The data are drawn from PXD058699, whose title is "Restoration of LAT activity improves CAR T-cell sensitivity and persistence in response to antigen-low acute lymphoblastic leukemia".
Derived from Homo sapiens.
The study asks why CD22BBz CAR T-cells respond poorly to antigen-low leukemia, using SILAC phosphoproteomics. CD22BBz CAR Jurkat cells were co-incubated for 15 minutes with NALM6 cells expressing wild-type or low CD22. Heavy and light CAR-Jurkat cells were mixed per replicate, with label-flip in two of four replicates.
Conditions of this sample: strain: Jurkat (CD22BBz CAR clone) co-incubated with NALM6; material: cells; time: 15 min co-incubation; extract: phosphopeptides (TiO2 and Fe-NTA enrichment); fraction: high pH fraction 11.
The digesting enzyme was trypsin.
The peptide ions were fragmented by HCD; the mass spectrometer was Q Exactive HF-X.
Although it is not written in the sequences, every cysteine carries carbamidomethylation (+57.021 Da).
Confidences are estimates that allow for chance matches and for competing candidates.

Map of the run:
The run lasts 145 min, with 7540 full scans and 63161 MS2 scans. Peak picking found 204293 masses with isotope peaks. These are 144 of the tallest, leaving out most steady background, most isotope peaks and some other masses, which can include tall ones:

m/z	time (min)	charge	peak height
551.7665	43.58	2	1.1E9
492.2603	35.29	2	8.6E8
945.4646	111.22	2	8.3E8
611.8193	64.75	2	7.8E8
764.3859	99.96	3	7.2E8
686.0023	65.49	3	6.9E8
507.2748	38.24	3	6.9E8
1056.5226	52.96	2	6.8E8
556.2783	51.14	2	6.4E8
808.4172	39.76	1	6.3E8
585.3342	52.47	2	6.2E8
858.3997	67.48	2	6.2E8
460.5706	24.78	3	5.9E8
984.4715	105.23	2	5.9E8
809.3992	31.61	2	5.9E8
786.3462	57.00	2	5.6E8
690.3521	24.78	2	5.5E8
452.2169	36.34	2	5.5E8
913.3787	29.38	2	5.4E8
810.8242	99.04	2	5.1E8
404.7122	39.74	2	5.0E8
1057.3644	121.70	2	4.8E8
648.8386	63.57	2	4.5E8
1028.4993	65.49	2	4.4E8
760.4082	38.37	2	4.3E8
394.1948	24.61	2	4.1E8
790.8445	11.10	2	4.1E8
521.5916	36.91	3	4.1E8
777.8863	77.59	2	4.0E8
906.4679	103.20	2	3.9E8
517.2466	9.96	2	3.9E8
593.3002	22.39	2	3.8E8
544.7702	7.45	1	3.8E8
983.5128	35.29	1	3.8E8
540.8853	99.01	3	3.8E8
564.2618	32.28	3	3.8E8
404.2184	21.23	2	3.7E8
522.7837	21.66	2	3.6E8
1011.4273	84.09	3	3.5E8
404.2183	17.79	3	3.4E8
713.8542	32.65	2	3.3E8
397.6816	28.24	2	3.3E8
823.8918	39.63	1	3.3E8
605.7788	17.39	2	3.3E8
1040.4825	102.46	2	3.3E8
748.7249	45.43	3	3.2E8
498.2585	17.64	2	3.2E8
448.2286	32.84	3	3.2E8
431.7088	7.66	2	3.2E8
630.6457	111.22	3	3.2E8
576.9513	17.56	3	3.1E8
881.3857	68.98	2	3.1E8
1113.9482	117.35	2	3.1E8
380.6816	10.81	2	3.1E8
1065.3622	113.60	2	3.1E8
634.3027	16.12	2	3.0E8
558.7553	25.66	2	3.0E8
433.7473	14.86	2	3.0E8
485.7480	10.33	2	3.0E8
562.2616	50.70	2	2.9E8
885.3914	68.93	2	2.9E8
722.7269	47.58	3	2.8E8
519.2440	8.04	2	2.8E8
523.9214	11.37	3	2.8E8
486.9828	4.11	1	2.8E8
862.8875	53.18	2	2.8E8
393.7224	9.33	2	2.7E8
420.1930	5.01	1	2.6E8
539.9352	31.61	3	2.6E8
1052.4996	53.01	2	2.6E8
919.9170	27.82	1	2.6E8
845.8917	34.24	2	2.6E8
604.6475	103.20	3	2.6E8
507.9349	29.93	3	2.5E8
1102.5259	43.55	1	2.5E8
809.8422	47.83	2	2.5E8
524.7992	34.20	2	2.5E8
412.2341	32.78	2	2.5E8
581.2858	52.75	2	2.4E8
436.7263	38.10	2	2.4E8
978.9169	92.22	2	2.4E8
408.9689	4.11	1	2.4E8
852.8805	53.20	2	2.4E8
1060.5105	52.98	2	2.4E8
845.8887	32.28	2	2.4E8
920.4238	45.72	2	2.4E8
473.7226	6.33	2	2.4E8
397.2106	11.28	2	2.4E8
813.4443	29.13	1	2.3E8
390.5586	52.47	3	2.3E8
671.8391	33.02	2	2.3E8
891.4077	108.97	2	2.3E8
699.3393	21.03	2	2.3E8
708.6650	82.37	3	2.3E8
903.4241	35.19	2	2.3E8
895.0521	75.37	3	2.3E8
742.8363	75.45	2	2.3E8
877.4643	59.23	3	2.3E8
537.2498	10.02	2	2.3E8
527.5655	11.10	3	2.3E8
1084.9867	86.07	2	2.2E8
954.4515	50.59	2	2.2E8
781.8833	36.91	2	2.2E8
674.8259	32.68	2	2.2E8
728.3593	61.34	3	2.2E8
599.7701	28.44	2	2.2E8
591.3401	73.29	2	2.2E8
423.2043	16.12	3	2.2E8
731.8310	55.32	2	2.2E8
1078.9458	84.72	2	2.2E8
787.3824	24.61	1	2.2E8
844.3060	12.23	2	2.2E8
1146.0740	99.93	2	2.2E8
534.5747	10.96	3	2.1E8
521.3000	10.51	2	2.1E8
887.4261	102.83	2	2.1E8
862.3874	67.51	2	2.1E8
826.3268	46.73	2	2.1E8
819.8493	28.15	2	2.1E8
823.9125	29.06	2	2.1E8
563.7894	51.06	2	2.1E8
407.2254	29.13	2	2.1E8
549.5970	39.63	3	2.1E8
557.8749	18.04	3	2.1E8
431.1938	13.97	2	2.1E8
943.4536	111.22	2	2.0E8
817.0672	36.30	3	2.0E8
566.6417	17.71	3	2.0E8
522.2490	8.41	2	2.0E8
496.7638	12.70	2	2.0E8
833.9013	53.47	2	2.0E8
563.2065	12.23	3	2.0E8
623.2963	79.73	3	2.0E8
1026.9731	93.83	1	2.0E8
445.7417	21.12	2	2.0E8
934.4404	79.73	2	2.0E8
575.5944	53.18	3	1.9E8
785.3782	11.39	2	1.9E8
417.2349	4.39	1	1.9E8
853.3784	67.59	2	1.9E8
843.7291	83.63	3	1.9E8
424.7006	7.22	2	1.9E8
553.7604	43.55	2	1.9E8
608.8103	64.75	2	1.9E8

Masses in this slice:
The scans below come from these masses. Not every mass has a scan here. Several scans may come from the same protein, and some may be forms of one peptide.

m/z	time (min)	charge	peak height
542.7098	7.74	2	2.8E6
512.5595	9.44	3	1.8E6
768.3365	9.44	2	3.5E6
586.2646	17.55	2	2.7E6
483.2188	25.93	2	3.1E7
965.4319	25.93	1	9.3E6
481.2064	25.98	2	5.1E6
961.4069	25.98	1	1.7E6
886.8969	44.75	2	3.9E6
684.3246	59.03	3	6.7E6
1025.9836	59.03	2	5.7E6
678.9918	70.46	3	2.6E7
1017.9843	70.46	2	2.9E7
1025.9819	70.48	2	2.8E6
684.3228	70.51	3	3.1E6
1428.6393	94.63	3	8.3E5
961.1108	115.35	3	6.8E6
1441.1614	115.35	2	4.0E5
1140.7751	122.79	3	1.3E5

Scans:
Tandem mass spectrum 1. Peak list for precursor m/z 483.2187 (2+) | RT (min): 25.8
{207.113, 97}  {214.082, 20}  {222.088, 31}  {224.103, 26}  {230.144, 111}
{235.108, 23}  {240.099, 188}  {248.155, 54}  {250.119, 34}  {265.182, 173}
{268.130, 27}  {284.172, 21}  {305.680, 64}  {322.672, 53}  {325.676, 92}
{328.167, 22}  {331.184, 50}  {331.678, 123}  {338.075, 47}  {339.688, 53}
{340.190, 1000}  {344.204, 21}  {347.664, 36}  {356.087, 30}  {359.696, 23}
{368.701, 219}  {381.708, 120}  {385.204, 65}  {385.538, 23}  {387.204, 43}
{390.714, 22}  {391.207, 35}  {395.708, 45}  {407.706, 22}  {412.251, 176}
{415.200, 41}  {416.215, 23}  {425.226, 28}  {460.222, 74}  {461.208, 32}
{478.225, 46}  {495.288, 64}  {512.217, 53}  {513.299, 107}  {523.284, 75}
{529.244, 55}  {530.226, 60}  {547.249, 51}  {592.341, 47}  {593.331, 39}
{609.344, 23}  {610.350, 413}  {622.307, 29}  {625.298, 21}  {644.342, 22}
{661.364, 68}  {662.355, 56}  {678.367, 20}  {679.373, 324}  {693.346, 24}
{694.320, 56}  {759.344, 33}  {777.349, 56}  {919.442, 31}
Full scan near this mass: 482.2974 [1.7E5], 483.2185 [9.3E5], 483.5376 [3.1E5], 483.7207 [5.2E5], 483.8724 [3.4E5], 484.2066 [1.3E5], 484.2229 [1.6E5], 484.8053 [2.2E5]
Interpretation: STS(ph)PTFNK(+4) (prob. 98%)
From: Fanconi anemia group J protein (BRIP1, Q9BX63)
Marked peaks: 265.18 y2 | 412.25 y3 | 513.30 y4 | 610.35 y5 | 305.68 y5++ | 777.35 y6 | 356.09 b3 | 248.16 y2-NH3 | 495.29 y4-H2O | 592.34 y5-H2O | 593.33 y5-NH3 | 679.37 y6-H3PO4 | 759.34 y6-H2O | 340.19 y6-H3PO4++ | 390.71 y7-H3PO4++ | 338.08 b3-H2O | 460.22 internal PTFN

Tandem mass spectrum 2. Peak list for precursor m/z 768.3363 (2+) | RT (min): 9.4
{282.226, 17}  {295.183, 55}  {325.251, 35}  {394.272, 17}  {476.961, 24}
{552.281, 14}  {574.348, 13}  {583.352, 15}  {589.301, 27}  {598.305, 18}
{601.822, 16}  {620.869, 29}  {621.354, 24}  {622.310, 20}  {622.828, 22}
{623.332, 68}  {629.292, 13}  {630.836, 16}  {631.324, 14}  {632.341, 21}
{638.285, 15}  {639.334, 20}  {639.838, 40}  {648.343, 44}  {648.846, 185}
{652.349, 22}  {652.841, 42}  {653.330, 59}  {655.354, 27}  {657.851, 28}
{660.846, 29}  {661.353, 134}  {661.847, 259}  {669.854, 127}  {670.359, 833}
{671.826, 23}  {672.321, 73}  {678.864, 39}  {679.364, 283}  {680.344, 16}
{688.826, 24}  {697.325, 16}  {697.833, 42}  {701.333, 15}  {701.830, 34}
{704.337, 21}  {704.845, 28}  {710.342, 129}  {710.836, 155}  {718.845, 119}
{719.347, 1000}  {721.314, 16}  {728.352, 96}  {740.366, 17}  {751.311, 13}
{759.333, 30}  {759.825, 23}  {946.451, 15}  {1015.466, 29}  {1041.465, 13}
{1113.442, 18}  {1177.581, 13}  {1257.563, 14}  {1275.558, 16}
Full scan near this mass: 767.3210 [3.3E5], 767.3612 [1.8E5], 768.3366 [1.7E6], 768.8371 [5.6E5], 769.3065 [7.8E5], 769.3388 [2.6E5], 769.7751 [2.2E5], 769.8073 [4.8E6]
Interpretation: R(+6)R(+6)S(ph)HS(ph)STQENR(+6) (prob. 90%) / R(+6)R(+6)S(ph)HSS(ph)TQENR(+6) (prob. 10%)
The fragments leave the site open.
From: Dual specificity protein kinase CLK4 (CLK4, Q9HAZ1)
Marked peaks (best match): 295.18 y2 | 552.28 y4 | 653.33 y5 | 740.37 y6 | 325.25 b2 | 946.45 y8-H3PO4 | 1113.44 y9-H3PO4 | 1275.56 y10-H3PO4 | 638.29 y10-H3PO4++ | 394.27 b3-H3PO4 | 1257.56 b10-H3PO4 | 719.35 prec-H3PO4++ | 759.33 prec-H2O++ | 759.83 prec-NH3++

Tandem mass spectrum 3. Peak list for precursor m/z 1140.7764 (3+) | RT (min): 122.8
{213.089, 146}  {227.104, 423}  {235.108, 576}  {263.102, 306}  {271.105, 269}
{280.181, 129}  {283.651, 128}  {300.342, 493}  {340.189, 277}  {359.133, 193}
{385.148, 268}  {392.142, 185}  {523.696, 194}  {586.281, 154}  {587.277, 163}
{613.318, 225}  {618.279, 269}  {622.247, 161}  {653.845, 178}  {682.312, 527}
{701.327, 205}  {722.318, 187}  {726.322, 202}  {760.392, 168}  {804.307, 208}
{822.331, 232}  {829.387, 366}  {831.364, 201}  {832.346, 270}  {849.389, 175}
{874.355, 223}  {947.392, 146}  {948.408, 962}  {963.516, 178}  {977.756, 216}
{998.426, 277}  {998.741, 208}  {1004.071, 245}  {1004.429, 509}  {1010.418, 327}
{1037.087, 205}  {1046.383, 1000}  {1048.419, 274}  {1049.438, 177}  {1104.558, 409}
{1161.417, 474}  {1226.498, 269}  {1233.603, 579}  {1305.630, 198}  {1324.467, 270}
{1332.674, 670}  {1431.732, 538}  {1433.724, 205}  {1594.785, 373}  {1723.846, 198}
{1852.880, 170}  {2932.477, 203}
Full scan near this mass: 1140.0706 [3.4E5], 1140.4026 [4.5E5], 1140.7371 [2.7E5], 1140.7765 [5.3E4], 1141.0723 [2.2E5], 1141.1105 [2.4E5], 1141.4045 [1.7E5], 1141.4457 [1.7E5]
Interpretation: DFETEAEDESIYFT(ph)PELYDPEDT(ph)DEEK(+4) (prob. 75%) / DFETEAEDES(ph)IYFTPELYDPEDT(ph)DEEK(+4) (prob. 10%) / something unlisted (prob. 15%)
The fragments leave the site open.
From: Fanconi anemia group J protein (BRIP1, Q9BX63)
Marked peaks (best match): 280.18 y2 | 1046.38 y8 | 523.70 y8++ | 1161.42 y9 | 1324.47 y10 | 832.35 y13++ | 263.10 b2 | 392.14 b3 | 622.25 b5 | 822.33 b7 | 722.32 y6-H3PO4 | 948.41 y8-H3PO4 | 1226.50 y10-H3PO4 | 947.39 y15-H3PO4++ | 804.31 b7-H2O | 235.11 a2 | 340.19 internal PEL | 618.28 internal PELYD

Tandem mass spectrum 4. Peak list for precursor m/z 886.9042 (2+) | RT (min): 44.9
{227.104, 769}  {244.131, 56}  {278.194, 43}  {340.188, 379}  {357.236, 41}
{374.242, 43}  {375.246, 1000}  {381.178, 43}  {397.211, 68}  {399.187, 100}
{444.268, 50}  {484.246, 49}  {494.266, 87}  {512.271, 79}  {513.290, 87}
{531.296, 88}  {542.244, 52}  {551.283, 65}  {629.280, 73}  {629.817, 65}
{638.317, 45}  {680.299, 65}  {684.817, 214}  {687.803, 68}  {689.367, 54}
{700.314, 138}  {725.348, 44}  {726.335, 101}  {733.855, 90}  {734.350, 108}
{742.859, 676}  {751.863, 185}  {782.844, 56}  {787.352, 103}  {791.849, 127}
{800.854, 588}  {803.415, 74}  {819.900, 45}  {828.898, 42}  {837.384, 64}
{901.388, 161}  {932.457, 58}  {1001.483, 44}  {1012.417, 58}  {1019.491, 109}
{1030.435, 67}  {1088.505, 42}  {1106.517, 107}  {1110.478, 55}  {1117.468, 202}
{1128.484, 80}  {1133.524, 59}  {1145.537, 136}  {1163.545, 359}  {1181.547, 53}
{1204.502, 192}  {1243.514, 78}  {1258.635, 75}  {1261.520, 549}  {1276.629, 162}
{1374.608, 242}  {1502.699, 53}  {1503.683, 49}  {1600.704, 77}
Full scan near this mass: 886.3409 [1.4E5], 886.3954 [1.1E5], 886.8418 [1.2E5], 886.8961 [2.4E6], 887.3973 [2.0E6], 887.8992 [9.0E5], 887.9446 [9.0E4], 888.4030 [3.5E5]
Interpretation: ATPELGSSENSASS(ph)PPR(+6) (prob. 90%)
From: Fanconi anemia group J protein (BRIP1, Q9BX63)
Marked peaks: 278.19 y2 | 375.25 y3 | 542.24 y4 | 629.28 y5 | 700.31 y6 | 787.35 y7 | 901.39 y8 | 1030.44 y9 | 1117.47 y10 | 1204.50 y11 | 1261.52 y12 | 1374.61 y13 | 687.80 y13++ | 1600.70 y15 | 800.85 y15++ | 399.19 b4 | 512.27 b5 | 357.24 y3-H2O | 444.27 y4-H3PO4 | 531.30 y5-H3PO4 | 689.37 y7-H3PO4 | 803.42 y8-H3PO4 | 932.46 y9-H3PO4 | 1012.42 y9-H2O | 1019.49 y10-H3PO4 | 1106.52 y11-H3PO4 | 1163.55 y12-H3PO4 | 1243.51 y12-H2O | 1276.63 y13-H3PO4 | 751.86 y15-H3PO4++ | 791.85 y15-H2O++ | 381.18 b4-H2O | 494.27 b5-H2O | 551.28 b6-H2O | 638.32 b7-H2O | 725.35 b8-H2O | 227.10 internal PE | 340.19 internal PEL | 397.21 internal PELG | 484.25 internal PELGS

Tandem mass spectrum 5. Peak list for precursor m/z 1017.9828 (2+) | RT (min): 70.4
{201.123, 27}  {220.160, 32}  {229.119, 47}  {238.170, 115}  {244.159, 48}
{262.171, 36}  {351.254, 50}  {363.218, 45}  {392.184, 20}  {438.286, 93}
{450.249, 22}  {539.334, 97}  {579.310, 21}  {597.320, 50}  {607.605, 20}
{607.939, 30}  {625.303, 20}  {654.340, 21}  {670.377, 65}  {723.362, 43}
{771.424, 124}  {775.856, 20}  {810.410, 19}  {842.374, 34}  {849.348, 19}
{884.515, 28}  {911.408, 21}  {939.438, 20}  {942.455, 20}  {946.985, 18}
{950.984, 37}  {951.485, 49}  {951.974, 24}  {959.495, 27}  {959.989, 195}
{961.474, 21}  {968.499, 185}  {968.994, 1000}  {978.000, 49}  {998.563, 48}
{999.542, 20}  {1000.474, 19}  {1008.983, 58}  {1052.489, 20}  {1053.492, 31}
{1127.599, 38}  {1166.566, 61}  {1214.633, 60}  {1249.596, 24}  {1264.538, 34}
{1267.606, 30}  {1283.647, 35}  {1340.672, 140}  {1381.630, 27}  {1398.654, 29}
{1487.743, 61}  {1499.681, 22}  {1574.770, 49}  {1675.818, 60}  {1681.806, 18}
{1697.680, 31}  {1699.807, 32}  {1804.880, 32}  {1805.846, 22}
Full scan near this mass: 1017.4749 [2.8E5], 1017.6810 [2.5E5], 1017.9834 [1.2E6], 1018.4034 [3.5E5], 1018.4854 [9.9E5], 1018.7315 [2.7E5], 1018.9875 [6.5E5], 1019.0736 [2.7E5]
Interpretation: K(+4)ETSFGS(ph)SENITMTSLSK(+4) (prob. 98%)
From: Synergin gamma (SYNRG, Q9UMZ2)
Marked peaks: 238.17 y2 | 351.25 y3 | 438.29 y4 | 539.33 y5 | 670.38 y6 | 771.42 y7 | 884.52 y8 | 998.56 y9 | 1127.60 y10 | 1214.63 y11 | 1381.63 y12 | 262.17 b2 | 363.22 b3 | 450.25 b4 | 597.32 b5 | 654.34 b6 | 1264.54 b11 | 220.16 y2-H2O | 1283.65 y12-H3PO4 | 1340.67 y13-H3PO4 | 1487.74 y14-H3PO4 | 1574.77 y15-H3PO4 | 1675.82 y16-H3PO4 | 1804.88 y17-H3PO4 | 244.16 b2-H2O | 579.31 b5-H2O | 723.36 b7-H3PO4 | 939.44 b9-H3PO4 | 1053.49 b10-H3PO4 | 1166.57 b11-H3PO4 | 1267.61 b12-H3PO4 | 1398.65 b13-H3PO4 | 1499.68 b14-H3PO4 | 1699.81 b16-H3PO4 | 968.99 prec-H3PO4++ | 1008.98 prec-H2O++ | 201.12 internal SL

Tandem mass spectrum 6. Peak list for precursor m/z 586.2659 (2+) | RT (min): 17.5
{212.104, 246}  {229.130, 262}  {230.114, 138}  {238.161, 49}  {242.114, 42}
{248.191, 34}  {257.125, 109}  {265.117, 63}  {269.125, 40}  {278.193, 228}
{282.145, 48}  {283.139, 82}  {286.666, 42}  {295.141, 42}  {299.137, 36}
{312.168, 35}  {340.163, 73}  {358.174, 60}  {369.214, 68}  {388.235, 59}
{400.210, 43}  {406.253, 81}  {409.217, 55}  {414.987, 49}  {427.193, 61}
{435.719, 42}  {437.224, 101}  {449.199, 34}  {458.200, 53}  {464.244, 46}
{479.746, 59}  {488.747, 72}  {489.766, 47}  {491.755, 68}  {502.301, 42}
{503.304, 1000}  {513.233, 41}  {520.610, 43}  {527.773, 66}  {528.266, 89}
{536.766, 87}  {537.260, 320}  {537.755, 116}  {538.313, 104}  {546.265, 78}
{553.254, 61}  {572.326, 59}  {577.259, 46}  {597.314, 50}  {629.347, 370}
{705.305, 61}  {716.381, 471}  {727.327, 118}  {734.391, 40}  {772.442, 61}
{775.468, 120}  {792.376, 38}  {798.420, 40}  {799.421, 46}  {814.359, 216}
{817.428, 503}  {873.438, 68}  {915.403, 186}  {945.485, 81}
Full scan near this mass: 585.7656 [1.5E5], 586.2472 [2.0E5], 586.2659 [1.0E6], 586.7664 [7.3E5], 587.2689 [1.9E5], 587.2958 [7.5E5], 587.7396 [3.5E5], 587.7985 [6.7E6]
Interpretation: GAGATSGS(ph)PPAGR(+6) (prob. 99%)
From: Methylated-DNA--protein-cysteine methyltransferase (MGMT, P16455)
Marked peaks: 238.16 y2 | 406.25 y4 | 503.30 y5 | 727.33 y7 | 814.36 y8 | 915.40 y9 | 458.20 y9++ | 257.13 b4 | 358.17 b5 | 572.33 y6-H3PO4 | 286.67 y6-H3PO4++ | 629.35 y7-H3PO4 | 716.38 y8-H3PO4 | 817.43 y9-H3PO4 | 409.22 y9-H3PO4++ | 449.20 y9-H2O++ | 945.49 y11-H3PO4 | 513.23 y11-H2O++ | 340.16 b5-H2O | 427.19 b6-H2O | 229.13 a4 | 577.26 prec-H2O++ | 212.10 internal GAT-H2O | 230.11 internal GAT

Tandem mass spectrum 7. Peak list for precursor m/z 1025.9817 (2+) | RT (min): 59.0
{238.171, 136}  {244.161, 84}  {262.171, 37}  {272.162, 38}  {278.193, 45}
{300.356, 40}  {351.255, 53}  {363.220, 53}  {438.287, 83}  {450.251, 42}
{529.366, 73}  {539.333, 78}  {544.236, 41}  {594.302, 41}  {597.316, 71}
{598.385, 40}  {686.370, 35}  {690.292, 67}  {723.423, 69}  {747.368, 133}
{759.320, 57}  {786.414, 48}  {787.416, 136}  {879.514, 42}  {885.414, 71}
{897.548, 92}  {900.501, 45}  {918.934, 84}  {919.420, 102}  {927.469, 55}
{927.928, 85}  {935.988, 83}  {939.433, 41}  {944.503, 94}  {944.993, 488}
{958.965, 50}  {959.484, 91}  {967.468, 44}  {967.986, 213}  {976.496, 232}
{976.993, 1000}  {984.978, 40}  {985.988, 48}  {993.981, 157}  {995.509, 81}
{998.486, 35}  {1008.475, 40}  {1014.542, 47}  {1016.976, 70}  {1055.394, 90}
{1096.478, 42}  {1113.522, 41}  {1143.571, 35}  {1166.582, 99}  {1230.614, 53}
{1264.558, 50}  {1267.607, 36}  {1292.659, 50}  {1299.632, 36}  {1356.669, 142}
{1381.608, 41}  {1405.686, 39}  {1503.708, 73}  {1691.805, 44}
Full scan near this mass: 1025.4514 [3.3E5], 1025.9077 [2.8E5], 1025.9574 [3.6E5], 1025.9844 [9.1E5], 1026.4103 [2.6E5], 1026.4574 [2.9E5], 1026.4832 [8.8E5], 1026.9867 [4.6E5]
Relative to scan 5, the neutral mass is about 16.00 Da heavier. Shared peaks include that scan's b3, b4, b5, b11, y2, y3, y4 and y5. Shifted by that mass: that scan's y6 to 686.37, y7 to 787.42, y8 to 900.50, y9 to 1014.54, y11 to 1230.61.
Interpretation: K(+4)ETSFGS(ph)SENITM(ox)TSLSK(+4) (prob. 90%) / K(+4)ETSFGSS(ph)ENITM(ox)TSLSK(+4) (prob. 10%)
The fragments leave the site open.
From: Synergin gamma (SYNRG, Q9UMZ2)
Marked peaks (best match): 238.17 y2 | 351.26 y3 | 438.29 y4 | 539.33 y5 | 686.37 y6 | 787.42 y7 | 900.50 y8 | 1014.54 y9 | 1143.57 y10 | 1230.61 y11 | 262.17 b2 | 363.22 b3 | 450.25 b4 | 597.32 b5 | 1264.56 b11 | 723.42 y7-CH4SO | 1299.63 y12-H3PO4 | 1356.67 y13-H3PO4 | 1503.71 y14-H3PO4 | 1691.81 y16-H3PO4 | 244.16 b2-H2O | 939.43 b9-H3PO4 | 1166.58 b11-H3PO4 | 1267.61 b12-H3PO4 | 976.99 prec-H3PO4++ | 993.98 prec-CH4SO++ | 1016.98 prec-H2O++

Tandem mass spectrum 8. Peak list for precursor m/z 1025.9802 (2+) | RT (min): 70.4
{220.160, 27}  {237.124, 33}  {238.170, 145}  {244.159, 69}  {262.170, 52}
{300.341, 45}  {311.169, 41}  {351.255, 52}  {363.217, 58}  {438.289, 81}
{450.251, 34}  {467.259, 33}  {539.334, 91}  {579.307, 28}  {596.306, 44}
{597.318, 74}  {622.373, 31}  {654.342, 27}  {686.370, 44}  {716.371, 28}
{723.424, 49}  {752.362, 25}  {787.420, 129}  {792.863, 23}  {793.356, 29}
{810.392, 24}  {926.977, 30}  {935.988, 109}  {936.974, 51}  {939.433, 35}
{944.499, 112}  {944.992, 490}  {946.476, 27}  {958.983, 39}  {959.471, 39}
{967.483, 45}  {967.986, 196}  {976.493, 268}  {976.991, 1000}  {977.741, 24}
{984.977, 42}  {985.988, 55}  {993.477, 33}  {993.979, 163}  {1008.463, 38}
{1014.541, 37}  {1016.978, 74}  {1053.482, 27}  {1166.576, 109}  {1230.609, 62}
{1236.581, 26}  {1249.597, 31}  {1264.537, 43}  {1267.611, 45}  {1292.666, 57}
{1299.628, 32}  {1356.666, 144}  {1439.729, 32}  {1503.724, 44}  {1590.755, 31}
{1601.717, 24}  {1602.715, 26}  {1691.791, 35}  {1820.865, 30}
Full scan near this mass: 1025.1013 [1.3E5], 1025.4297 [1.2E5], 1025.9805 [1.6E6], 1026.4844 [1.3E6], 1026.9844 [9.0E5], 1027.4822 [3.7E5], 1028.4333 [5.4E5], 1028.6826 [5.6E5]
The same precursor as scan 7, but 11 min later. Shared peaks include scan 7's y2, y3, y4, y5, y6, y7, y9 and y11.
Interpretation: K(+4)ETSFGS(ph)SENITM(ox)TSLSK(+4) (prob. 85%) / K(+4)ETSFGSS(ph)ENITM(ox)TSLSK(+4) (prob. 10%)
The fragments leave the site open.
From: Synergin gamma (SYNRG, Q9UMZ2)
Marked peaks (best match): 238.17 y2 | 351.26 y3 | 438.29 y4 | 539.33 y5 | 686.37 y6 | 787.42 y7 | 1014.54 y9 | 1230.61 y11 | 1601.72 y14 | 262.17 b2 | 363.22 b3 | 450.25 b4 | 597.32 b5 | 654.34 b6 | 1264.54 b11 | 220.16 y2-H2O | 622.37 y6-CH4SO | 723.42 y7-CH4SO | 1299.63 y12-H3PO4 | 1356.67 y13-H3PO4 | 1503.72 y14-H3PO4 | 752.36 y14-H3PO4++ | 1590.76 y15-H3PO4 | 1691.79 y16-H3PO4 | 1820.87 y17-H3PO4 | 244.16 b2-H2O | 579.31 b5-H2O | 810.39 b8-H3PO4 | 939.43 b9-H3PO4 | 1053.48 b10-H3PO4 | 1166.58 b11-H3PO4 | 1267.61 b12-H3PO4 | 1602.72 b15-H3PO4 | 976.99 prec-H3PO4++ | 993.98 prec-CH4SO++ | 1016.98 prec-H2O++

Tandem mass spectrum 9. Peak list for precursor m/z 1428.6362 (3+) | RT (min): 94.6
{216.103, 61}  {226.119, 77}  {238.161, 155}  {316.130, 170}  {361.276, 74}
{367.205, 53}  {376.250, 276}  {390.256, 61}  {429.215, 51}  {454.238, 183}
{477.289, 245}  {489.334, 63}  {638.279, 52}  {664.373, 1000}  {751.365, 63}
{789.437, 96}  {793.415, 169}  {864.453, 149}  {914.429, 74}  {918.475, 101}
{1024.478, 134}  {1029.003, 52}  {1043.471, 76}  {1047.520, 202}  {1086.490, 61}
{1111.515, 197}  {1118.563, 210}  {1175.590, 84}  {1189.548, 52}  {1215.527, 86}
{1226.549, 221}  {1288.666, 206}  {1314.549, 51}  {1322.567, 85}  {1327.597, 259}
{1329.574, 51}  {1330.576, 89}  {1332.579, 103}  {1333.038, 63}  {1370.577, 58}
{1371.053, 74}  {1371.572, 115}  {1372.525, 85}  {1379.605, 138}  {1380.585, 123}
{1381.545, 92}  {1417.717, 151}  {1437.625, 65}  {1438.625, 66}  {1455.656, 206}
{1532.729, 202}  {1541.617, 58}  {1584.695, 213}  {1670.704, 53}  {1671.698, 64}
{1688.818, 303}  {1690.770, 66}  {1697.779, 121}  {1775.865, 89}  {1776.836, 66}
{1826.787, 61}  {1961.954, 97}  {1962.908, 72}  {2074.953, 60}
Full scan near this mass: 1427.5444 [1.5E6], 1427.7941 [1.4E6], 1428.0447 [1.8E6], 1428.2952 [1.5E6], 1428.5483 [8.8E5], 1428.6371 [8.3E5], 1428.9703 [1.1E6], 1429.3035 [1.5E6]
Interpretation: R(+6)NLSPSQEEAGLEDGVSGEIS(ph)DTELEQTDSCAEPLSEGR(+6) (prob. 50%) / R(+6)NLSPSQEEAGLEDGVS(ph)GEISDTELEQTDSCAEPLSEGR(+6) (prob. 35%) / R(+6)NLSPSQEEAGLEDGVSGEISDT(ph)ELEQTDSCAEPLSEGR(+6) (prob. 15%)
The fragments leave the site open.
From: Poly(A)-specific ribonuclease PARN (PARN, O95453)
Marked peaks (best match): 238.16 y2 | 367.21 y3 | 454.24 y4 | 664.37 y6 | 793.42 y7 | 864.45 y8 | 1024.48 y9 | 1111.52 y10 | 1226.55 y11 | 1327.60 y12 | 1455.66 y13 | 1584.70 y14 | 1697.78 y15 | 390.26 b3 | 477.29 b4 | 789.44 b7 | 918.48 b8 | 1047.52 b9 | 1118.56 b10 | 1175.59 b11 | 1288.67 b12 | 1417.72 b13 | 1532.73 b14 | 1688.82 b16 | 1775.87 b17 | 1437.63 y13-H2O | 1438.63 y13-NH3 | 1029.00 b20-H2O++

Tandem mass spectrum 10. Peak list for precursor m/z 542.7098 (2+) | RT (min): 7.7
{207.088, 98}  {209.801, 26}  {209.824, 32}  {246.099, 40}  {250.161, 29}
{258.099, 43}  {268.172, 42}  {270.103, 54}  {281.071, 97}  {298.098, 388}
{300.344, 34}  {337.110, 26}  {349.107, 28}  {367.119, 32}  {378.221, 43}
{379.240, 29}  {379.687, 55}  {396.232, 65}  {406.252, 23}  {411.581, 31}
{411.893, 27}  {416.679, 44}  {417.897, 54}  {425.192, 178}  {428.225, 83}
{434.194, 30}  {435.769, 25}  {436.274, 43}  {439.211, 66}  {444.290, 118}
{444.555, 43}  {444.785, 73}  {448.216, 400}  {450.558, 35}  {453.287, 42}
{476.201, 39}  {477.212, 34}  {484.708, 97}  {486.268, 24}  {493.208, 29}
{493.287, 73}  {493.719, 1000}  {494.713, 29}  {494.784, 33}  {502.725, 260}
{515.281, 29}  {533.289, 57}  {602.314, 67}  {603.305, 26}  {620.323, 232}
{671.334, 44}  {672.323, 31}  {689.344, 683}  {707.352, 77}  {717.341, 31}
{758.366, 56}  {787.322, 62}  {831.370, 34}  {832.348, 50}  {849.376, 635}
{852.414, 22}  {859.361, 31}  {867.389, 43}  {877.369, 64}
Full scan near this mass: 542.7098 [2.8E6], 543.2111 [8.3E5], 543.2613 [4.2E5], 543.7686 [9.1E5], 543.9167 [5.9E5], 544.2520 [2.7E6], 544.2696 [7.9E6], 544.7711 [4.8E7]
Interpretation: HCS(ph)SHQSR(+6) (prob. 95%)
From: Dual specificity protein kinase CLK4 (CLK4, Q9HAZ1)
Marked peaks: 268.17 y2 | 396.23 y3 | 533.29 y4 | 620.32 y5 | 787.32 y6 | 298.10 b2 | 250.16 y2-H2O | 378.22 y3-H2O | 515.28 y4-H2O | 602.31 y5-H2O | 689.34 y6-H3PO4 | 849.38 y7-H3PO4 | 425.19 y7-H3PO4++ | 367.12 b3-H3PO4 | 270.10 a2 | 493.72 prec-H3PO4++

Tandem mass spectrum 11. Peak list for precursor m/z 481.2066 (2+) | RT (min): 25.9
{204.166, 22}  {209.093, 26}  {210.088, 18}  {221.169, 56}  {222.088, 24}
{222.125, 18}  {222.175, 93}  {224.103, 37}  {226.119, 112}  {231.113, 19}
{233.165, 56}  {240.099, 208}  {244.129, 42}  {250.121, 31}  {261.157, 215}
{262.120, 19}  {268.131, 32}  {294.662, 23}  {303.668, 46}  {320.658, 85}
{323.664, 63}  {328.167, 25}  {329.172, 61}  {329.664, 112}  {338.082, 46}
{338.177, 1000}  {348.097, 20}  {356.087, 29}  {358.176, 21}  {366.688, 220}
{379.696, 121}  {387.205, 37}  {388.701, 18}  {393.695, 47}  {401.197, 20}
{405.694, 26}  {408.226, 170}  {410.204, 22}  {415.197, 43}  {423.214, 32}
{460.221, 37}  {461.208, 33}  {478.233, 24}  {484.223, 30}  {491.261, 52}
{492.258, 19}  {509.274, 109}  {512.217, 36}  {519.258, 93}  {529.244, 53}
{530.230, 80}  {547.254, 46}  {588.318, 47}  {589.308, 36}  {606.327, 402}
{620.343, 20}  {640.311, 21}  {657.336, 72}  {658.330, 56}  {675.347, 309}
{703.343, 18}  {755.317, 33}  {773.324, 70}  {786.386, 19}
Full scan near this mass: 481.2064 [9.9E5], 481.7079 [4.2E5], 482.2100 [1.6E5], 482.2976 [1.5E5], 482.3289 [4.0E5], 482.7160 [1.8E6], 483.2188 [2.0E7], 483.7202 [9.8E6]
Compared with scan 1, this peptide measures about 4.02 Da lighter. The peaks in common include that scan's b3. Shifted by that mass, divided by the ion's charge: scan 1's y2 to 261.16, y3 to 408.23, y4 to 509.27, y5 to 606.33, y5++ to 303.67.
Interpretation: STS(ph)PTFNK (prob. 99%)
From: Fanconi anemia group J protein (BRIP1, Q9BX63)
Marked peaks: 261.16 y2 | 408.23 y3 | 509.27 y4 | 606.33 y5 | 303.67 y5++ | 773.32 y6 | 356.09 b3 | 244.13 y2-NH3 | 491.26 y4-H2O | 588.32 y5-H2O | 294.66 y5-H2O++ | 675.35 y6-H3PO4 | 755.32 y6-H2O | 338.18 y6-H3PO4++ | 388.70 y7-H3PO4++ | 262.12 internal FN | 460.22 internal PTFN

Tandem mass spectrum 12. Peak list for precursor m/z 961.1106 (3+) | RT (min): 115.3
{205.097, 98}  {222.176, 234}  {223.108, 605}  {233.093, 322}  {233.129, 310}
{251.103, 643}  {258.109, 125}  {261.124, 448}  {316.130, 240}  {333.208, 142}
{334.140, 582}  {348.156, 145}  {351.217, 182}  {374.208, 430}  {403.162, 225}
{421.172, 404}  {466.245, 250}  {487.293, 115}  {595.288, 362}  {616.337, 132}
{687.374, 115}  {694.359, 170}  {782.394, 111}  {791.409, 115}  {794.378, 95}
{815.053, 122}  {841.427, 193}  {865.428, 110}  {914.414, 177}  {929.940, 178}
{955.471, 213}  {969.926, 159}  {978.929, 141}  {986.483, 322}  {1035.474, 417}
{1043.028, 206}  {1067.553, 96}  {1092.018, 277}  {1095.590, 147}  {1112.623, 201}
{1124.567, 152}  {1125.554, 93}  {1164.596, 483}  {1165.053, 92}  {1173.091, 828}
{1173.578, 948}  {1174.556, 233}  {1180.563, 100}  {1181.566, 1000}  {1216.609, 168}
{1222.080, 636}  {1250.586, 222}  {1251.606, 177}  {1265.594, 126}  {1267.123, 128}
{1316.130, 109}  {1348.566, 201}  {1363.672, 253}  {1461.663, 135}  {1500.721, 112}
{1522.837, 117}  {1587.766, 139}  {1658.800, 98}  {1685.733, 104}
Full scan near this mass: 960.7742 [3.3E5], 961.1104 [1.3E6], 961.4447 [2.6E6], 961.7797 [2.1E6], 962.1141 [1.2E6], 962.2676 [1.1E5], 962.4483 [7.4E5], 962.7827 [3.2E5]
Interpretation: YSTSPYLLEAASHLS(ph)PENFVEDEAK(+4) (prob. 99%)
From: Fanconi anemia group J protein (BRIP1, Q9BX63)
Marked peaks: 222.18 y2 | 351.22 y3 | 466.25 y4 | 595.29 y5 | 694.36 y6 | 841.43 y7 | 955.47 y8 | 1181.57 y10 | 1348.57 y11 | 1461.66 y12 | 1685.73 y14 | 914.41 y16++ | 978.93 y17++ | 1035.47 y18++ | 1092.02 y19++ | 1222.08 y21++ | 1265.59 y22++ | 1316.13 y23++ | 251.10 b2 | 1125.55 b10 | 333.21 y3-H2O | 1250.59 y11-H3PO4 | 1363.67 y12-H3PO4 | 1500.72 y13-H3PO4 | 1587.77 y14-H3PO4 | 1658.80 y15-H3PO4 | 865.43 y16-H3PO4++ | 929.94 y17-H3PO4++ | 969.93 y17-H2O++ | 986.48 y18-H3PO4++ | 1043.03 y19-H3PO4++ | 1124.57 y20-H3PO4++ | 1173.09 y21-H3PO4++ | 1216.61 y22-H3PO4++ | 1267.12 y23-H3PO4++ | 233.09 b2-H2O | 334.14 b3-H2O | 421.17 b4-H2O | 794.38 b7-H2O | 223.11 a2 | 233.13 internal PY-CO | 261.12 internal PY | 348.16 internal SPY | 374.21 internal PYL | 487.29 internal PYLL | 616.34 internal PYLLE | 687.37 internal PYLLEA

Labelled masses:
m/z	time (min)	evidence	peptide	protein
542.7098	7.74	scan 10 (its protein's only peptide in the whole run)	HCS(ph)SHQSR(+6)	CLK4 (rests on one peptide)
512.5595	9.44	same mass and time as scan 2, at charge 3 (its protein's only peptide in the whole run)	R(+6)R(+6)S(ph)HS(ph)STQENR(+6) (site uncertain)	CLK4 (rests on one peptide)
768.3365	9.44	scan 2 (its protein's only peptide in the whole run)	R(+6)R(+6)S(ph)HS(ph)STQENR(+6) (site uncertain)	CLK4 (rests on one peptide)
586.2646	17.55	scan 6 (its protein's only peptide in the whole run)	GAGATSGS(ph)PPAGR(+6)	MGMT (rests on one peptide)
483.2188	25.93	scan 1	STS(ph)PTFNK(+4)	BRIP1
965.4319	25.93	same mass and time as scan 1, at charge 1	STS(ph)PTFNK(+4)	BRIP1
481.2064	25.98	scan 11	STS(ph)PTFNK	BRIP1
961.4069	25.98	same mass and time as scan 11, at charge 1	STS(ph)PTFNK	BRIP1
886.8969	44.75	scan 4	ATPELGSSENSASS(ph)PPR(+6)	BRIP1
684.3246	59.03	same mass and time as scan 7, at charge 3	K(+4)ETSFGS(ph)SENITM(ox)TSLSK(+4) (site uncertain)	SYNRG
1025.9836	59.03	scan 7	K(+4)ETSFGS(ph)SENITM(ox)TSLSK(+4) (site uncertain)	SYNRG
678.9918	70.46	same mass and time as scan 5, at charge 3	K(+4)ETSFGS(ph)SENITMTSLSK(+4)	SYNRG
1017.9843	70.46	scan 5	K(+4)ETSFGS(ph)SENITMTSLSK(+4)	SYNRG
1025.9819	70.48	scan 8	K(+4)ETSFGS(ph)SENITM(ox)TSLSK(+4) (site uncertain)	SYNRG
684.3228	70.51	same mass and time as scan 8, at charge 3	K(+4)ETSFGS(ph)SENITM(ox)TSLSK(+4) (site uncertain)	SYNRG
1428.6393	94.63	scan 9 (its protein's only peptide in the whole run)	R(+6)NLSPSQEEAGLEDGVSGEIS(ph)DTELEQTDSCAEPLSEGR(+6) (site uncertain)	PARN (rests on one peptide)
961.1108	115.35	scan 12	YSTSPYLLEAASHLS(ph)PENFVEDEAK(+4)	BRIP1
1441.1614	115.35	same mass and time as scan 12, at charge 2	YSTSPYLLEAASHLS(ph)PENFVEDEAK(+4)	BRIP1
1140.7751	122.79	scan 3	DFETEAEDESIYFT(ph)PELYDPEDT(ph)DEEK(+4) (site uncertain)	BRIP1

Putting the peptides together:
- Scans 1, 3, 4, 11 and 12: 4 peptides of Fanconi anemia group J protein (BRIP1, Q9BX63). These scans cover residues 916-940, 988-995, 1019-1035 and 1120-1146 of its 1249 residues.
- Scans 2 and 10: 2 peptides of Dual specificity protein kinase CLK4 (CLK4, Q9HAZ1). These scans cover residues 31-41 and 120-127 of its 481 residues.